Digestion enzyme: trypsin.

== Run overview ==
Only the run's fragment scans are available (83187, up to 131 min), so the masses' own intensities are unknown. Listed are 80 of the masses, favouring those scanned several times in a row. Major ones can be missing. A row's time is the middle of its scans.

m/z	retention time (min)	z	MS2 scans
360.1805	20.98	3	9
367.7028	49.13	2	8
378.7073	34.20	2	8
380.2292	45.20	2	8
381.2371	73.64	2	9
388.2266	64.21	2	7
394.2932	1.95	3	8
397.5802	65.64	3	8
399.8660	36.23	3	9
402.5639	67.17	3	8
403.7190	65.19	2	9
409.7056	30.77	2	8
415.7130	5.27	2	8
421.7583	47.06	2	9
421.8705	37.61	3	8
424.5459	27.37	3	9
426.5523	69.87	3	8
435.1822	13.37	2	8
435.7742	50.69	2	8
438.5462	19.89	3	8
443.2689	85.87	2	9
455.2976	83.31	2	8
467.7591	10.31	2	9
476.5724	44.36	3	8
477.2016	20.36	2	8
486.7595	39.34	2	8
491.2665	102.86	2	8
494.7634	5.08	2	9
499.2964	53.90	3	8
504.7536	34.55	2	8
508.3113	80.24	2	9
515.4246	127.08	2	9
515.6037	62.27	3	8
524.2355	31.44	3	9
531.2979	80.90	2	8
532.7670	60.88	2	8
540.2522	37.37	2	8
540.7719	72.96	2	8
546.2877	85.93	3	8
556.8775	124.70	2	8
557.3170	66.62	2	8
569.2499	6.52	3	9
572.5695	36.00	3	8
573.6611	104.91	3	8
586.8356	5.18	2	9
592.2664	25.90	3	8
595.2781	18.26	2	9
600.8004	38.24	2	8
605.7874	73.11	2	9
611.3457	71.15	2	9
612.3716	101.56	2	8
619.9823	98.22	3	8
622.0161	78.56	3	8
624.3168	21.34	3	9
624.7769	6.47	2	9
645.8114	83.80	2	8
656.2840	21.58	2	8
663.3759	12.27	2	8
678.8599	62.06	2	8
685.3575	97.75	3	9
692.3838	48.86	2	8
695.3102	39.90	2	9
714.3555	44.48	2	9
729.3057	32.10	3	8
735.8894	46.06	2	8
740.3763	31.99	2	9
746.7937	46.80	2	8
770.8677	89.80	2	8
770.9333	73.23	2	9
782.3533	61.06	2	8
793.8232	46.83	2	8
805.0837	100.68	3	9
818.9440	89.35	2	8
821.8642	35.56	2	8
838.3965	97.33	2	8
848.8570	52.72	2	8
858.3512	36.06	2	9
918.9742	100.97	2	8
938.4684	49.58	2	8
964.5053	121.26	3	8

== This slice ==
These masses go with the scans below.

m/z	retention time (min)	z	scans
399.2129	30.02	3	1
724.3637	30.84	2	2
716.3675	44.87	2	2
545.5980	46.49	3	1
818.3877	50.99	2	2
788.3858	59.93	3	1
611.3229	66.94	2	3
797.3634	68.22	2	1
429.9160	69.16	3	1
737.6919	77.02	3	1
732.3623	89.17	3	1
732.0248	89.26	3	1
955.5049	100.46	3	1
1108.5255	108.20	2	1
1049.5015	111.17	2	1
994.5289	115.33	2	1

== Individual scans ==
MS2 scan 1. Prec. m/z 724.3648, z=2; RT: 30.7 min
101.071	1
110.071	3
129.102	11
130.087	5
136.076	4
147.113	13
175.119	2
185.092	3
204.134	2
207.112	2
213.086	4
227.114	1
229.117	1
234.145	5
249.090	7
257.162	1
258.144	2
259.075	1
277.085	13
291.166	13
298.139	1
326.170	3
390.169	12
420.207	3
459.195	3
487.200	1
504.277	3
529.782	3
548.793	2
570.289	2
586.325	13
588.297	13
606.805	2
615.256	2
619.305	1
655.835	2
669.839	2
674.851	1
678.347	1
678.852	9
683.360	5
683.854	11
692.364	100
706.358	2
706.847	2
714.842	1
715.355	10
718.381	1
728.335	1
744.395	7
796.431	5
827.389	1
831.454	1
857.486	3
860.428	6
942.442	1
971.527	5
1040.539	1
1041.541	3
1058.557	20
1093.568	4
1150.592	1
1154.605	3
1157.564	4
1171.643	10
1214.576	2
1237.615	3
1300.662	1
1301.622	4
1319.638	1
Putative peptide: M(ox)ELSNLRPAEGSK (0.99)
Interpreted peaks: {"prec-CH4SO++": 692.364, "y(10)": 1058.557, "b(2)": 277.085, "y(11)++": 586.325, "y(6)": 588.297, "y(1)": 147.113, "y(3)": 291.166, "b(3)": 390.169, "y(1)-H2O": 129.102, "y(11)": 1171.643, "prec-H2O++": 715.355, "a(2)": 249.090, "y(7)": 744.395, "b(7)": 860.428, "y(9)": 971.527, "y(1)-NH3": 130.087, "b(7)-CH4SO": 796.431, "y(2)": 234.145, "b(10)": 1157.564, "b(10)-CH4SO": 1093.568, "b(2)-CH4SO": 213.086, "b(12)": 1301.622, "y(8)": 857.486, "b(3)-CH4SO": 326.170, "b(4)-H2O": 459.195, "y(4)": 420.207, "y(10)-NH3": 1041.541, "b(12)-CH4SO": 1237.615, "y(10)++": 529.782, "y(11)-NH3": 1154.605, "b(11)": 1214.576, "y(6)-H2O": 570.289, "b(2)-H2O": 259.075, "y(10)-H2O": 1040.539, "int. PAE": 298.139}

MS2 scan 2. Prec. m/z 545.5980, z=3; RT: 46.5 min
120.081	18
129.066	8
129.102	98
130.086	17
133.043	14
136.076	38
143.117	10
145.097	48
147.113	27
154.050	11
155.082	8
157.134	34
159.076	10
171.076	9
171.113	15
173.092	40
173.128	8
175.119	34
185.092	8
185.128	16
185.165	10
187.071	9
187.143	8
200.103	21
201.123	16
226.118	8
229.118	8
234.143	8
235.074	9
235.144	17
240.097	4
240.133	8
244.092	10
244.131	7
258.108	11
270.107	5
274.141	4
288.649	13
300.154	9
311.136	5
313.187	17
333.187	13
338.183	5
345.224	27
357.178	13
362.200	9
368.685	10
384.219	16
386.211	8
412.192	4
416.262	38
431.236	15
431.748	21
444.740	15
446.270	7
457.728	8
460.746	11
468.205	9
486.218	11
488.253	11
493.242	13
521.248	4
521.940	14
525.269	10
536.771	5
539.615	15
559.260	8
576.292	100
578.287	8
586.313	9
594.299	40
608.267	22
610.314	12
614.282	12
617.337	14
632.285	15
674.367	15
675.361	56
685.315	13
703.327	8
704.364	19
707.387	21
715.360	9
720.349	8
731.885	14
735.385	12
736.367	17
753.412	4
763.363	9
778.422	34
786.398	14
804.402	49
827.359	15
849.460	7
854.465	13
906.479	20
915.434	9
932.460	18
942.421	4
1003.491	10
Putative peptide: TATTEQAQEVC(cam)AGIR (0.99)
Interpreted peaks: {"y(5)": 576.292, "y(6)": 675.361, "y(7)": 804.402, "a(2)": 145.097, "b(2)": 173.092, "y(4)": 416.262, "y(1)": 175.119, "y(3)": 345.224, "y(8)": 932.460, "b(6)": 632.285, "imm(C(cam))": 133.043, "y(7)-H2O": 786.398, "y(5)++": 288.649, "b(4)-H2O": 357.178, "b(7)-H2O": 685.315, "y(9)-H2O++": 493.242, "b(6)-H2O": 614.282, "b(5)-H2O": 486.218, "y(9)": 1003.491, "y(8)-NH3": 915.434, "b(7)": 703.327, "y(5)-NH3": 559.260, "b(2)-H2O": 155.082, "y(8)-H2O++": 457.728, "y(6)++": 338.183, "b(3)": 274.141, "b(9)-H2O": 942.421}

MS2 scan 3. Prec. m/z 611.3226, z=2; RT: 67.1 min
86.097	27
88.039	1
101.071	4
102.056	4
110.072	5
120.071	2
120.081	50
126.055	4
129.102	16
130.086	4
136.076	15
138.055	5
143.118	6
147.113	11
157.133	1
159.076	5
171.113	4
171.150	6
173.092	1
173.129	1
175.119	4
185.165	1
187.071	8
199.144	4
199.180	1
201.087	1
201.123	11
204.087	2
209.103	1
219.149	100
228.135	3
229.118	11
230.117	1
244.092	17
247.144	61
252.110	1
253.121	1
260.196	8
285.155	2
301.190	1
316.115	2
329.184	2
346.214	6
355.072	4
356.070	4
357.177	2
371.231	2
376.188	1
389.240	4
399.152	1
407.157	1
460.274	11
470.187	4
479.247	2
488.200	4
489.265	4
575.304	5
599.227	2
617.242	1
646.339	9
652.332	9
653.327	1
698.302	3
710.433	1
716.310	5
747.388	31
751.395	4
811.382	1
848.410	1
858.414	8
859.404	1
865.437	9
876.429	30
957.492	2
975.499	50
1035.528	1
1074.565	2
Putative peptide: FVVETADAEIK (0.99)
Interpreted peaks: {"a(2)": 219.149, "b(2)": 247.144, "y(9)": 975.499, "imm(F)": 120.081, "y(7)": 747.388, "y(8)": 876.429, "imm(L/I)": 86.097, "y(1)-H2O": 129.102, "int. VE": 229.118, "int. VE-CO": 201.123, "y(1)": 147.113, "y(4)": 460.274, "y(6)": 646.339, "int. AD": 187.071, "y(8)-H2O": 858.414, "y(2)": 260.196, "b(3)": 346.214, "int. VV-CO": 171.150, "int. AD-CO": 159.076, "y(5)": 575.304, "y(1)-NH3": 130.086, "y(3)": 389.240, "imm(E)": 102.056, "int. VV": 199.144, "y(10)": 1074.565, "y(9)-H2O++": 479.247, "int. DAE": 316.115, "y(3)-H2O": 371.231, "y(9)-H2O": 957.492, "y(8)-NH3": 859.404, "imm(D)": 88.039, "int. AE": 201.087, "int. TA": 173.092}

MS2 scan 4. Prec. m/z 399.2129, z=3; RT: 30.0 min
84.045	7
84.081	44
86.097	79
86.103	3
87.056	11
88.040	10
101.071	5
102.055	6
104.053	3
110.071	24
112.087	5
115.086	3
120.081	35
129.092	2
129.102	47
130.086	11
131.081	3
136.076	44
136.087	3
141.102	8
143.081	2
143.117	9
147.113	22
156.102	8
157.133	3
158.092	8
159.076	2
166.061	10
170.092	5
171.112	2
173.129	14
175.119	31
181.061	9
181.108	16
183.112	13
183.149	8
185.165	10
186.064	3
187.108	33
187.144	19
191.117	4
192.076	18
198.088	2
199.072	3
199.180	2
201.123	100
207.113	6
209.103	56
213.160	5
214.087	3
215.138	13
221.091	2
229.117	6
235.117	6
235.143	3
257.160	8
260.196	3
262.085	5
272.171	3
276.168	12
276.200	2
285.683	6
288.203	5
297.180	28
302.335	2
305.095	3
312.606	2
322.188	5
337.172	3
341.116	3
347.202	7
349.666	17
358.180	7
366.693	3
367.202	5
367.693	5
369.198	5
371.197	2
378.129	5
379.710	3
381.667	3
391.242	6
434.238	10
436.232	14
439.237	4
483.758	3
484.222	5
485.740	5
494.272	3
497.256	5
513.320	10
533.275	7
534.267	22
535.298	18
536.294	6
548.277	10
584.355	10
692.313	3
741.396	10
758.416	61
Putative peptide: DIAHPINSATR with an M+1 precursor (0.99)
Interpreted peaks: {"a(2)": 201.123, "imm(L/I)": 86.097, "y(7)": 758.416, "y(1)": 175.119, "imm(H)": 110.071, "b(5)": 534.267, "y(2)": 276.168, "imm(N)": 87.056, "a(1)": 88.040, "y(4)": 434.238, "y(5)": 548.277, "y(7)-NH3": 741.396, "y(1)-NH3": 158.092, "y(3)": 347.202, "b(2)": 229.117, "imm(R-NH3)": 112.087, "int. IAH": 322.188, "y(8)-H2O++": 439.237, "y(7)++": 379.710, "y(9)++": 483.758, "y(7)-NH3++": 371.197}

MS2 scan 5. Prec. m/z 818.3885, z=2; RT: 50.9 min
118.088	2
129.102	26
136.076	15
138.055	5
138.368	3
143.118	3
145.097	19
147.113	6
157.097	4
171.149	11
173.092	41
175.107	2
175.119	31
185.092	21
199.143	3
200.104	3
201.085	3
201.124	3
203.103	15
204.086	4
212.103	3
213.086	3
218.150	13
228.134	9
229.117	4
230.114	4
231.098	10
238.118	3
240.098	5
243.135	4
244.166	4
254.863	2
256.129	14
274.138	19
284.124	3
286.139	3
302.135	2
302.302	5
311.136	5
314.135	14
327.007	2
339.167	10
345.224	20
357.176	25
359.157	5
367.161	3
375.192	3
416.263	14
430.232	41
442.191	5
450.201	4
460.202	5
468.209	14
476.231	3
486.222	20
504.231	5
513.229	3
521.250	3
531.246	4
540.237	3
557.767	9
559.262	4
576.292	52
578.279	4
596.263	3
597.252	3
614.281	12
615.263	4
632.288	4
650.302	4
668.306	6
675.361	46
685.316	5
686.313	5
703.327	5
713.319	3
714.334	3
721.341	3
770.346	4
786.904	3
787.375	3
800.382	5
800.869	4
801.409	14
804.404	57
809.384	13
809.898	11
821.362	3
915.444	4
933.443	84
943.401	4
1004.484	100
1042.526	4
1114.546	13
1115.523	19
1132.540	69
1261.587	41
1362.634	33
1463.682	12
Relative to scan 2, this peptide measures about 0.99 Da heavier. Recurring here: that scan's b(6), b(7), y(1), y(3), y(4), y(5), y(6) and y(7). Moved by the same mass: that scan's y(8) to 933.443, y(9) to 1004.484.
Putative peptide: TATTEQAQ(deam)EVC(cam)AGIR (0.99)
Interpreted peaks: {"y(9)": 1004.484, "y(8)": 933.443, "y(10)": 1132.540, "y(7)": 804.404, "y(5)": 576.292, "y(6)": 675.361, "b(2)": 173.092, "y(11)": 1261.587, "y(12)": 1362.634, "y(1)": 175.119, "b(4)-H2O": 357.176, "int. TT-H2O": 185.092, "y(3)": 345.224, "b(5)-H2O": 486.222, "y(10)-NH3": 1115.523, "b(3)": 274.138, "a(2)": 145.097, "int. TT": 203.103, "b(3)-H2O": 256.129, "y(4)": 416.263, "prec-H2O++": 809.384, "b(6)-H2O": 614.281, "y(13)": 1463.682, "int. TE": 231.098, "y(10)-H2O++": 557.767, "int. TTEQ": 460.202, "int. TEQ": 359.157, "b(7)": 703.327, "b(5)": 504.231, "b(7)-H2O": 685.316, "b(6)": 632.288, "b(9)-H2O": 943.401, "y(5)-NH3": 559.262, "y(8)-H2O": 915.444, "int. EV": 229.117, "b(6)-NH3": 615.263, "int. TE-H2O": 213.086, "y(7)-NH3": 787.375, "int. AQ(deam)": 201.085, "int. EV-CO": 201.124, "int. QA": 200.104, "b(4)": 375.192, "int. TT-CO": 175.107}

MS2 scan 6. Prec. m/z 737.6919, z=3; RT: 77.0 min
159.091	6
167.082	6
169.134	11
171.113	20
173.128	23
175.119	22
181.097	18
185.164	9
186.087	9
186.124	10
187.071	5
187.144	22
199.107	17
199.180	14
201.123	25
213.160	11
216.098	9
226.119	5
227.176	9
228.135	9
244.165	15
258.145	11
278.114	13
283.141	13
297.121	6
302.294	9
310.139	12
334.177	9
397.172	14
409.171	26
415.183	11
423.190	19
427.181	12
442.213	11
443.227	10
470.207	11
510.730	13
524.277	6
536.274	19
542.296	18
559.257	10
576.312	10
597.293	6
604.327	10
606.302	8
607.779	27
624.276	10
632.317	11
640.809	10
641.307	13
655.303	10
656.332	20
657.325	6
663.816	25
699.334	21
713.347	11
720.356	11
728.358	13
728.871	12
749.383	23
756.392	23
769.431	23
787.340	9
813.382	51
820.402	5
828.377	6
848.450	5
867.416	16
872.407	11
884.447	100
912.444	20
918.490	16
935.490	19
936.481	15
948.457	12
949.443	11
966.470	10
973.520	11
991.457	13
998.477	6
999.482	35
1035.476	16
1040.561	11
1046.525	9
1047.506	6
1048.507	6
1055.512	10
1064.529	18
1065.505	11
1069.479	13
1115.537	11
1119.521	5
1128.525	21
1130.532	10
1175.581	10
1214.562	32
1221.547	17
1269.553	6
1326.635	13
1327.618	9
Putative peptide: GAGEKVNLDPTESVNYLM(ox)EK with an M+1 precursor (0.99)
Interpreted peaks: {"b(9)": 884.447, "y(6)": 813.382, "y(8)": 999.482, "y(11)++": 663.816, "b(8)": 769.431, "y(6)-CH4SO": 749.383, "y(9)": 1128.525, "y(5)": 699.334, "y(7)": 912.444, "b(7)": 656.332, "y(3)": 423.190, "y(4)": 536.274, "b(6)": 542.296, "b(11)-H2O": 1064.529, "b(9)-NH3": 867.416, "y(11)": 1326.635, "b(13)-NH3++": 641.307, "y(16)++": 948.457, "int. PTES": 415.183, "b(11)-NH3": 1065.505, "y(2)-H2O": 258.145, "y(11)-NH3++": 655.303, "b(13)-H2O++": 640.809, "b(5)": 443.227, "b(3)": 186.087, "b(12)++": 606.302, "b(4)-H2O": 297.121, "b(12)-H2O++": 597.293, "b(6)-H2O": 524.277, "y(7)-CH4SO": 848.450}

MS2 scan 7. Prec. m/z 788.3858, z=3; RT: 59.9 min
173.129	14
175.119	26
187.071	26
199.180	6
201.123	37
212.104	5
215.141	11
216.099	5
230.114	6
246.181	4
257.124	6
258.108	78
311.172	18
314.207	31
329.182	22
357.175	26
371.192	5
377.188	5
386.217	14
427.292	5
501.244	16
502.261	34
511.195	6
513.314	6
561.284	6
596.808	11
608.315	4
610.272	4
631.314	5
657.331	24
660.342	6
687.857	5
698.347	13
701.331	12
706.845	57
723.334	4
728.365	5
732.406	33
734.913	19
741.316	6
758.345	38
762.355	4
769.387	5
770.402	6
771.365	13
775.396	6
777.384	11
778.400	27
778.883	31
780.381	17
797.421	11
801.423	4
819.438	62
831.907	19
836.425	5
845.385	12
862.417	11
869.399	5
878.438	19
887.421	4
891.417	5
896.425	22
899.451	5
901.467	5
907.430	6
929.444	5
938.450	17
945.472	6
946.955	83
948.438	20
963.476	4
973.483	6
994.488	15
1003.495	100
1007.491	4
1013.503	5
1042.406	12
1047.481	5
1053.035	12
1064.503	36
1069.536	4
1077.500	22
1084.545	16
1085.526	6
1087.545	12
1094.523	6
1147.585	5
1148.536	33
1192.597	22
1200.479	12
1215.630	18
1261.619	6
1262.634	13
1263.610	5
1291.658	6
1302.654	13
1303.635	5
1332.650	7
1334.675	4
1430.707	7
Putative peptide: ADAVLTENEQVKGETFQPTER with an M+1 precursor (0.99)
Interpreted peaks: {"y(17)++": 1003.495, "y(16)++": 946.955, "b(3)": 258.108, "y(9)": 1064.503, "y(4)": 502.261, "int. VLT": 314.207, "b(2)": 187.071, "y(1)": 175.119, "b(4)": 357.175, "a(4)": 329.182, "y(15)++": 896.425, "y(10)": 1192.597, "y(14)++": 831.907, "y(7)": 878.438, "y(16)-NH3++": 938.450, "y(17)-H2O++": 994.488, "y(18)++": 1053.035, "y(6)": 777.384, "y(10)++": 596.808, "b(20)-H2O++": 1085.526, "b(20)++": 1094.523, "a(3)": 230.114, "y(11)": 1291.658, "y(9)-NH3": 1047.481, "y(8)": 1007.491, "y(15)-H2O++": 887.421}

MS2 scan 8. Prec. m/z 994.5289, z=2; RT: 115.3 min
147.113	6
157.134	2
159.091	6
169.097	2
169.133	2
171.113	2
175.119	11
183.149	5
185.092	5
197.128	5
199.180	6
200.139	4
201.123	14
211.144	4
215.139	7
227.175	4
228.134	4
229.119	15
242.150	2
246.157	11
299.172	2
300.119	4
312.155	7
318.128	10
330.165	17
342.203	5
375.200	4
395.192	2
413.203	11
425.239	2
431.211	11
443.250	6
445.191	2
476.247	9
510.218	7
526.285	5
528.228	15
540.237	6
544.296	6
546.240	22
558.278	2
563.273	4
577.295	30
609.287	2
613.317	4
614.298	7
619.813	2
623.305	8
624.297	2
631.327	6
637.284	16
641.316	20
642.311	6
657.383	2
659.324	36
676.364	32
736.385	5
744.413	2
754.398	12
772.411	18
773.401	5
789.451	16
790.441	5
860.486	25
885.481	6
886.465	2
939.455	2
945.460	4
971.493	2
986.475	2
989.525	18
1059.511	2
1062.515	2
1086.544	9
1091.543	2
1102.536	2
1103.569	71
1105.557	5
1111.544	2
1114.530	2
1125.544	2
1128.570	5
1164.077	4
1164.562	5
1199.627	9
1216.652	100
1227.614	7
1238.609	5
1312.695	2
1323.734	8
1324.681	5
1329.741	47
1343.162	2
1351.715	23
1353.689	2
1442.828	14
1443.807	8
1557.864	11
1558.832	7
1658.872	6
Putative peptide: DLTTDLIINEAIVTTEAR (0.99)
Interpreted peaks: {"y(11)": 1216.652, "y(10)": 1103.569, "y(12)": 1329.741, "b(6)": 659.324, "y(6)": 676.364, "y(5)": 577.295, "y(8)": 860.486, "b(5)": 546.240, "b(6)-H2O": 641.316, "b(7)": 772.411, "y(9)": 989.525, "b(3)": 330.165, "y(7)": 789.451, "b(5)-H2O": 528.228, "b(2)": 229.119, "y(13)": 1442.828, "a(2)": 201.123, "b(7)-H2O": 754.398, "y(1)": 175.119, "b(4)-H2O": 413.203, "y(14)": 1557.864, "y(2)": 246.157, "b(4)": 431.211, "int. TTD": 318.128, "b(11)": 1199.627, "y(10)-NH3": 1086.544, "y(4)": 476.247, "int. LT": 215.139, "b(3)-H2O": 312.155, "a(6)": 631.327, "int. TDLI": 443.250, "int. LI-CO": 199.180, "b(8)": 885.481, "b(10)": 1128.570, "int. LT-H2O": 197.128, "int. DLI": 342.203, "int. TTD-H2O": 300.119, "int. LI": 227.175, "int. IN": 228.134, "y(3)": 375.200, "int. IN-CO": 200.139, "b(10)-NH3": 1111.544, "a(7)": 744.413, "b(12)": 1312.695}

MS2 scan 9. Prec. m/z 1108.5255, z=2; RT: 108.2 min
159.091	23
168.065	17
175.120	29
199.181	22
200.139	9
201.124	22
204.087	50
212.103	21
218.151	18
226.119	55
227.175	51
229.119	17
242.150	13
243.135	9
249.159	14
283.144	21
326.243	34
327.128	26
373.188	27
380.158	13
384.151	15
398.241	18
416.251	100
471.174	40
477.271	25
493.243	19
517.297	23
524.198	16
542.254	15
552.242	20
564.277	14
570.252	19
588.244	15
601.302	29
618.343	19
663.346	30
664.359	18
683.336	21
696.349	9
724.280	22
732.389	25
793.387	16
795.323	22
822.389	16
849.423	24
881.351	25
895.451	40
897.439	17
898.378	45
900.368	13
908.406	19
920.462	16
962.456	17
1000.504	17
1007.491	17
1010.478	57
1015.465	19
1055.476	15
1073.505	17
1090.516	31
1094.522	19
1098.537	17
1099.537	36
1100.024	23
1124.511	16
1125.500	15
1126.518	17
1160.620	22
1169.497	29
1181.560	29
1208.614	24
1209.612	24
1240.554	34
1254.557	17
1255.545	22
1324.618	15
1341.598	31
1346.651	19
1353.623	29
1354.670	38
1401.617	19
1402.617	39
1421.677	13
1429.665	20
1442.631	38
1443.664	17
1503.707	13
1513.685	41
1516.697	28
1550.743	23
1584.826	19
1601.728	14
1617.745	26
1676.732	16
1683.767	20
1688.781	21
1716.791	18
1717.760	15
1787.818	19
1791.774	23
Putative peptide: QLQGTATYLANFLAAEC(cam)GC(cam)K (0.98)
Interpreted peaks: {"prec-H2O++": 1099.537, "y(11)": 1240.554, "y(10)": 1169.497, "y(12)": 1353.623, "y(13)": 1516.697, "y(14)": 1617.745, "prec-NH3++": 1100.024, "y(6)": 724.280, "y(7)": 795.323, "y(15)": 1688.781, "b(7)-NH3": 683.336, "y(8)": 908.406, "y(4)": 524.198, "y(9)": 1055.476, "b(2)": 242.150}

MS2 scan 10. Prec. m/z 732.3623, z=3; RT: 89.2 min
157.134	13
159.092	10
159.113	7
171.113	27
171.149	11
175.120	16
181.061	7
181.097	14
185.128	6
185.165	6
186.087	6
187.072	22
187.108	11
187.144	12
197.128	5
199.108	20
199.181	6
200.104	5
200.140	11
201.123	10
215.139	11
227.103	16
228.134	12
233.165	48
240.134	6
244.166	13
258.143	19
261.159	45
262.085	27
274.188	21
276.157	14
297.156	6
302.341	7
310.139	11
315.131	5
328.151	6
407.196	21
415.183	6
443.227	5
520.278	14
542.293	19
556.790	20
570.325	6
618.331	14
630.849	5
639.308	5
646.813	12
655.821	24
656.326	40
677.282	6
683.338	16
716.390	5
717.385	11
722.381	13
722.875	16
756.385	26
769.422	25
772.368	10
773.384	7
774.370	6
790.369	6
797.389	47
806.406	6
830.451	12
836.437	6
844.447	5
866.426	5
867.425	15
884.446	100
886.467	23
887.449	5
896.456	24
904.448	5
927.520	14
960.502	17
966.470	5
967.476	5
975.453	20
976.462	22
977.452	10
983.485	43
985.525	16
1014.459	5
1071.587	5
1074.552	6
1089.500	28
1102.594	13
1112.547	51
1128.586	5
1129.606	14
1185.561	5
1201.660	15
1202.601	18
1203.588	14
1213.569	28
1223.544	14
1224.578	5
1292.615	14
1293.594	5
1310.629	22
Putative peptide: GAGEKVNLDPTESVNYLMEK with an M+1 precursor (0.99)
Interpreted peaks: {"b(9)": 884.446, "y(9)": 1112.547, "y(6)": 797.389, "y(8)": 983.485, "b(7)": 656.326, "y(10)": 1213.569, "int. PT-CO": 171.113, "b(15)++": 756.385, "b(8)": 769.422, "y(7)": 896.456, "y(11)++": 655.821, "y(11)": 1310.629, "int. GE": 187.072, "y(3)": 407.196, "int. PT": 199.108, "b(6)": 542.293, "y(2)-H2O": 258.143, "y(5)": 683.338, "b(9)-NH3": 867.425, "y(2)": 276.157, "y(4)": 520.278, "y(11)-H2O": 1292.615, "int. PT-H2O": 181.097, "int. NL": 228.134, "y(11)-H2O++": 646.813, "int. NL-CO": 200.140, "int. SV": 187.108, "int. PTE-H2O": 310.139, "int. SV-CO": 159.113, "b(3)": 186.087, "int. PTES": 415.183, "int. PTE": 328.151, "y(8)-NH3 M+1": 967.476, "b(4)": 315.131, "b(5)": 443.227, "b(7)-NH3": 639.308, "y(11)-NH3": 1293.594, "b(9)-H2O": 866.426, "y(8)-NH3": 966.470}

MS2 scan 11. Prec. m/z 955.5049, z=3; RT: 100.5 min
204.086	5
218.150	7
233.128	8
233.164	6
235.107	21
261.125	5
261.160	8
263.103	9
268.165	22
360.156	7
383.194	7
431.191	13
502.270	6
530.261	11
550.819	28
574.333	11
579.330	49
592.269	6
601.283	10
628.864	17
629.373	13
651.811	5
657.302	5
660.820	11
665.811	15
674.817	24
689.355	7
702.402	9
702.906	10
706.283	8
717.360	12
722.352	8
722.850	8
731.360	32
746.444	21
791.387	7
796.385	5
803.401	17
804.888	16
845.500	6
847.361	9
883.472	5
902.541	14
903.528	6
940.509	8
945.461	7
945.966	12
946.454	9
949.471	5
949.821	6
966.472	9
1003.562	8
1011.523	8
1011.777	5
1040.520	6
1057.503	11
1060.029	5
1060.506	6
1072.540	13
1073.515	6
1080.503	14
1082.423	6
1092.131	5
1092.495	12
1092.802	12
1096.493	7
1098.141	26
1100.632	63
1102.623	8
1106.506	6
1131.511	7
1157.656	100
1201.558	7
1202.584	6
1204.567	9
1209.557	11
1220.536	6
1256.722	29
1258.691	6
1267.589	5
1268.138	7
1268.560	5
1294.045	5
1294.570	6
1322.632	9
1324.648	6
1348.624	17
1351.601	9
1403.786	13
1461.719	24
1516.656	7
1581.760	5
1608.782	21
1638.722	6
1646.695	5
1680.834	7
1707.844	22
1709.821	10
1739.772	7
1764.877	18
Putative peptide: AGFDEGNRPIGSFLFVGPTGVGKTELAK (0.90)
Interpreted peaks: {"y(12)": 1157.656, "y(11)": 1100.632, "y(12)++": 579.330, "b(14)++": 731.360, "y(13)": 1256.722, "y(11)++": 550.819, "b(13)++": 674.817, "b(14)": 1461.719, "int. PIG": 268.165, "b(16)": 1707.844, "int. SF": 235.107, "y(7)": 746.444, "b(15)": 1608.782, "b(17)": 1764.877, "b(13)": 1348.624, "y(13)++": 628.864, "b(15)++": 804.888, "b(13)-H2O++": 665.811, "y(9)": 902.541, "y(14)": 1403.786, "b(10)": 1057.503, "y(14)++ M+1": 702.906, "b(12)++": 601.283, "y(14)++": 702.402, "int. FD": 263.103, "b(8)": 847.361, "b(14)-NH3++": 722.850, "b(14)-H2O++": 722.352, "int. FL": 261.160, "y(2)": 218.150, "b(12)": 1201.558, "b(12)-H2O++": 592.269, "int. FL-CO": 233.164, "prec-NH3+++": 949.821, "y(8)": 845.500, "b(15)-NH3++": 796.385, "b(21)++": 1060.029}

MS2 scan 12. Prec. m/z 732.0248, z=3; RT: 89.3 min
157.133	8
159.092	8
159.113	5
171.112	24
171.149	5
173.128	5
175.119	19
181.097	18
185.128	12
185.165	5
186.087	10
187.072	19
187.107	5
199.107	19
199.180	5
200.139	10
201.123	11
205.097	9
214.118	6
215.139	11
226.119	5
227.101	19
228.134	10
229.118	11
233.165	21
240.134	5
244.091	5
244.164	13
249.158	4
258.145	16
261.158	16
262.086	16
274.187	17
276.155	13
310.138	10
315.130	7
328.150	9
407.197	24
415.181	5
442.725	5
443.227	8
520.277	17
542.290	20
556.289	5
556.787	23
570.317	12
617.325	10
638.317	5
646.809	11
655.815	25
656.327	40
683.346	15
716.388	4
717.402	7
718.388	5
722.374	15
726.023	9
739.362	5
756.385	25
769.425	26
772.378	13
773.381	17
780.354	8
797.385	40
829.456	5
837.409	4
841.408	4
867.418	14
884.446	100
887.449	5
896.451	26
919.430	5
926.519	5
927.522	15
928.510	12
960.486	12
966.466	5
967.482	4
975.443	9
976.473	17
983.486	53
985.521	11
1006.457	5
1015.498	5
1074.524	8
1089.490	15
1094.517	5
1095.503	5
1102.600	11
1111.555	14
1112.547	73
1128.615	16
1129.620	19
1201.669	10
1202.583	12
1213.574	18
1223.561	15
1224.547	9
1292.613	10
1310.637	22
Putative peptide: GAGEKVNLDPTESVNYLMEK (0.99)
Interpreted peaks: {"b(9)": 884.446, "y(9)": 1112.547, "y(8)": 983.486, "b(7)": 656.327, "y(6)": 797.385, "b(8)": 769.425, "y(7)": 896.451, "y(11)++": 655.815, "b(15)++": 756.385, "y(3)": 407.197, "int. PT-CO": 171.112, "y(11)": 1310.637, "b(6)": 542.290, "int. PT": 199.107, "int. GE": 187.072, "y(10)": 1213.574, "int. PT-H2O": 181.097, "y(4)": 520.277, "y(2)-H2O": 258.145, "y(5)": 683.346, "b(9)-NH3": 867.418, "y(2)": 276.155, "y(11)-H2O++": 646.809, "int. LD-CO": 201.123, "int. LD": 229.118, "int. NL-CO": 200.139, "int. PTE-H2O": 310.138, "b(3)": 186.087, "int. NL": 228.134, "y(11)-H2O": 1292.613, "int. PTE": 328.150, "prec-H2O+++": 726.023, "y(6)-NH3": 780.354, "b(5)": 443.227, "b(4)": 315.130, "int. VN": 214.118, "y(8)-NH3": 966.466, "b(19)-H2O++": 1015.498, "int. SV": 187.107, "y(9)-H2O": 1094.517, "b(7)-H2O": 638.317, "int. PTES": 415.181, "int. SV-CO": 159.113, "b(9)++": 442.725, "y(9)-NH3": 1095.503}

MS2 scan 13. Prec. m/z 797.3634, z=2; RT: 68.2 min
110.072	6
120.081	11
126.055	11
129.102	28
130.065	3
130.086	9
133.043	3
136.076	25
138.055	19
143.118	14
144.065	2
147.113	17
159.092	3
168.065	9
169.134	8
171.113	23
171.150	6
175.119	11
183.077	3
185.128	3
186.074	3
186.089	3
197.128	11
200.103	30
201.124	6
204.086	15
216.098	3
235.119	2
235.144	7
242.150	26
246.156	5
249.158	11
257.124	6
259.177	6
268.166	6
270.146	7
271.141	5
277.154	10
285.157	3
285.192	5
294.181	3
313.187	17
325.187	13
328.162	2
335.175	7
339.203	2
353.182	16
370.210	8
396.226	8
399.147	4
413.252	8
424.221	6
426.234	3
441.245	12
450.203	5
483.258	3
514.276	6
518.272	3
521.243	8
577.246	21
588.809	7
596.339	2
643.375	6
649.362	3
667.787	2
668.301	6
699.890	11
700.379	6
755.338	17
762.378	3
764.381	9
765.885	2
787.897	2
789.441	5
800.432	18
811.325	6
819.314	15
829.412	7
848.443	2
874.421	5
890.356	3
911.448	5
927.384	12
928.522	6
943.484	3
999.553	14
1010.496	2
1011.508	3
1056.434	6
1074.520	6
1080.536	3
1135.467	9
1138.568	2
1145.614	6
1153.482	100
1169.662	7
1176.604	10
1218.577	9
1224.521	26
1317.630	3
Putative peptide: GLAQAPEGDSFADGMK (0.99)
Interpreted peaks: {"y(11)": 1153.482, "y(1)-H2O": 129.102, "y(12)": 1224.521, "b(3)": 242.150, "b(2)": 171.113, "y(11)++": 577.246, "y(7)": 755.338, "int. LAQ": 313.187, "y(1)": 147.113, "b(4)-NH3": 353.182, "a(2)": 143.118, "y(9)": 927.384, "b(5)": 441.245, "imm(F)": 120.081, "y(1)-NH3": 130.086, "y(11)-H2O": 1135.467, "a(5)": 413.252, "b(4)": 370.210, "y(5)": 521.243, "y(3)": 335.175, "y(6)": 668.301, "y(10)": 1056.434, "b(5)-NH3": 424.221, "y(4)": 450.203, "int. AQA": 271.141, "y(13)-H2O++": 667.787}

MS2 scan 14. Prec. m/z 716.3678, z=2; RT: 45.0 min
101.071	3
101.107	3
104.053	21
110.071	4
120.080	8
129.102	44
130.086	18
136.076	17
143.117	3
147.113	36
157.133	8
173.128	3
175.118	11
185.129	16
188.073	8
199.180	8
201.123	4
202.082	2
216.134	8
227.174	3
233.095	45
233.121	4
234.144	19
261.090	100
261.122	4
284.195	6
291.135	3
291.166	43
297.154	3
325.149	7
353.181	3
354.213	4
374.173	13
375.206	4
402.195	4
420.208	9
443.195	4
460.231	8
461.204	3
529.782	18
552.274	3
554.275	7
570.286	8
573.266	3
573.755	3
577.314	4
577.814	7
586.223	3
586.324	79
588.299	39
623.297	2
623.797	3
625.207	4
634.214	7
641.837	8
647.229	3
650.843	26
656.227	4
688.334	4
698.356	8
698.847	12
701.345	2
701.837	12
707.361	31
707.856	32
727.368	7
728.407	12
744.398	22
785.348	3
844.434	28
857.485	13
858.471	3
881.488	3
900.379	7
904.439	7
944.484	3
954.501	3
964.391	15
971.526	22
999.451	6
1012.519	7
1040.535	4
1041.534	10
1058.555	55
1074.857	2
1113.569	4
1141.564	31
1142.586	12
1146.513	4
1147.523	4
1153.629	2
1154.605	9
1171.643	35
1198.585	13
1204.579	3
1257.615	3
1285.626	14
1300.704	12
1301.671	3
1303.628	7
Against scan 1, this peptide measures about 15.99 Da lighter. The peaks in common include scan 1's y(6), y(7), y(8), y(9), y(10), y(10)++, y(11) and y(11)++. Shifted by that mass: that scan's b(2) to 261.090, b(3) to 374.173, b(7) to 844.434, b(10) to 1141.564, b(11) to 1198.585.
Putative peptide: MELSNLRPAEGSK (0.99)
Interpreted peaks: {"b(2)": 261.090, "y(11)++": 586.324, "y(10)": 1058.555, "a(2)": 233.095, "y(1)-H2O": 129.102, "y(3)": 291.166, "y(6)": 588.299, "y(1)": 147.113, "y(11)": 1171.643, "prec-NH3++": 707.856, "b(10)": 1141.564, "prec-H2O++": 707.361, "b(7)": 844.434, "y(12)++": 650.843, "y(7)": 744.398, "y(9)": 971.526, "imm(M)": 104.053, "y(2)": 234.144, "y(10)++": 529.782, "y(1)-NH3": 130.086, "b(12)": 1285.626, "y(8)": 857.485, "b(3)": 374.173, "b(11)": 1198.585, "y(10)-NH3": 1041.534, "y(11)-NH3": 1154.605, "y(4)": 420.208, "y(2)-H2O": 216.134, "y(6)-H2O": 570.286, "y(12)-H2O++": 641.837, "b(9)": 1012.519, "y(11)-NH3++": 577.814, "y(7)-NH3": 727.368, "b(6)": 688.334, "a(10)": 1113.569, "y(11)-H2O++": 577.314, "int. LS": 201.123, "b(4)-H2O": 443.195, "y(4)-H2O": 402.195, "int. LS-CO": 173.128, "y(9)-NH3": 954.501, "b(4)": 461.204, "a(12)": 1257.615, "imm(K)": 101.107, "int. SN": 202.082, "y(11)-H2O": 1153.629}

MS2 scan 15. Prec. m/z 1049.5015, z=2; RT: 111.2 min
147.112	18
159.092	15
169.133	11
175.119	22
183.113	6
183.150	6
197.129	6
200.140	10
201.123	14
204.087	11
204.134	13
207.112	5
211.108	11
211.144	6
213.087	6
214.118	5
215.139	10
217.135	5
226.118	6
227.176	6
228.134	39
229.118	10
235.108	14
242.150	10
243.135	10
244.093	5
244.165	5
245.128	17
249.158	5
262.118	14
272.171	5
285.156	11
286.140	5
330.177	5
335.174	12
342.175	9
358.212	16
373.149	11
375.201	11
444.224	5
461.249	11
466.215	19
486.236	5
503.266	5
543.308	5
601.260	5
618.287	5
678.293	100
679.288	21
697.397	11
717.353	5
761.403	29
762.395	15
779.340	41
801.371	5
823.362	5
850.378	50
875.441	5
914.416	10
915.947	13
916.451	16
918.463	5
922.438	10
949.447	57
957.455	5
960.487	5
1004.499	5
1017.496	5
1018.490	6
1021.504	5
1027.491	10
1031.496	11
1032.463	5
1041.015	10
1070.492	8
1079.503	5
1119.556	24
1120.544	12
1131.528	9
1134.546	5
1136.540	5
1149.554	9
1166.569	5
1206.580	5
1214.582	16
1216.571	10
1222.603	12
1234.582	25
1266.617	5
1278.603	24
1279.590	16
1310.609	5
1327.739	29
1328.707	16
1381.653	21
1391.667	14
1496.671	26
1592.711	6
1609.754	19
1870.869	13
Putative peptide: VQGGFLDFDAVVATPDMMGK (0.99)
Interpreted peaks: {"y(6)": 678.293, "y(9)": 949.447, "y(8)": 850.378, "y(7)": 779.340, "b(2)": 228.134, "y(14)": 1496.671, "y(12)": 1234.582, "y(11)": 1119.556, "y(13)": 1381.653, "y(4)": 466.215, "y(15)": 1609.754, "y(1)": 147.112, "int. GGF": 262.118, "int. LD-CO": 201.123, "y(18)": 1870.869, "y(2)": 204.134, "y(3)": 335.174, "b(3)": 285.156, "b(2)-NH3": 211.108, "int. GGFL": 375.201, "y(10)-NH3": 1031.496, "a(2)": 200.140, "y(12)-H2O": 1216.571, "int. LD": 229.118, "b(11)": 1149.554, "b(4)": 342.175, "int. PD": 213.087, "b(7)": 717.353, "int. DAV": 286.140}

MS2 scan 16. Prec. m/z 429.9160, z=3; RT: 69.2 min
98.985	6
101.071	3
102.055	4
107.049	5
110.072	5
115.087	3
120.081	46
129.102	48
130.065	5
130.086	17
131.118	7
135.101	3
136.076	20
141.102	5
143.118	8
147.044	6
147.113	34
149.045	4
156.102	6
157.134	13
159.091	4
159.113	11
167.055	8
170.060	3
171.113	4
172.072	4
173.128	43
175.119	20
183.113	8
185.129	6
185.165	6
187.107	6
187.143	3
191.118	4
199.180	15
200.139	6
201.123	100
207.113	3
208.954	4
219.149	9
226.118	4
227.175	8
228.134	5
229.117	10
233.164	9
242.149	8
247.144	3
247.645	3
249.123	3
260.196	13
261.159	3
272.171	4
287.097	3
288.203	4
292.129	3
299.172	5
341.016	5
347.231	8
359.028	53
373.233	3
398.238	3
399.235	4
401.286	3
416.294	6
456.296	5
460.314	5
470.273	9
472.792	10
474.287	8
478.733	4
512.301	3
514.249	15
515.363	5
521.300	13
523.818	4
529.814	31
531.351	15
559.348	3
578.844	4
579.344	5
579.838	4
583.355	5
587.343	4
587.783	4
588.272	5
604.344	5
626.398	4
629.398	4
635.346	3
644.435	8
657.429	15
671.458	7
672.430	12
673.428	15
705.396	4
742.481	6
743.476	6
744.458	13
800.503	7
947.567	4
Putative peptide: DINGDKIALSLK with an M+1 precursor (0.99)
Interpreted peaks: {"a(2)": 201.123, "y(1)-H2O": 129.102, "y(1)": 147.113, "y(10)++": 529.814, "y(1)-NH3": 130.086, "y(5)": 531.351, "y(10)-NH3++": 521.300, "y(2)": 260.196, "b(2)": 229.117, "y(9)++": 472.792, "y(3)": 347.231, "y(6)": 644.435, "y(4)": 460.314, "int. NGD": 287.097}

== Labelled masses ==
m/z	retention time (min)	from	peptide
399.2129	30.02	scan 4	DIAHPINSATR with an M+1 precursor
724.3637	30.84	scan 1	M(ox)ELSNLRPAEGSK
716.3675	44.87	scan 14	MELSNLRPAEGSK
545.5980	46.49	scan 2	TATTEQAQEVC(cam)AGIR
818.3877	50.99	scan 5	TATTEQAQ(deam)EVC(cam)AGIR
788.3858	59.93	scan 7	ADAVLTENEQVKGETFQPTER with an M+1 precursor
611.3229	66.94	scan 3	FVVETADAEIK
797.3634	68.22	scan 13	GLAQAPEGDSFADGMK
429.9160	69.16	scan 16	DINGDKIALSLK with an M+1 precursor
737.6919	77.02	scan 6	GAGEKVNLDPTESVNYLM(ox)EK with an M+1 precursor
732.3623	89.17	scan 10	GAGEKVNLDPTESVNYLMEK with an M+1 precursor
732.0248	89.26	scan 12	GAGEKVNLDPTESVNYLMEK
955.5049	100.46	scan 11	AGFDEGNRPIGSFLFVGPTGVGKTELAK
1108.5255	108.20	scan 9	QLQGTATYLANFLAAEC(cam)GC(cam)K
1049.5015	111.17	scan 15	VQGGFLDFDAVVATPDMMGK
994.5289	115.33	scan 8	DLTTDLIINEAIVTTEAR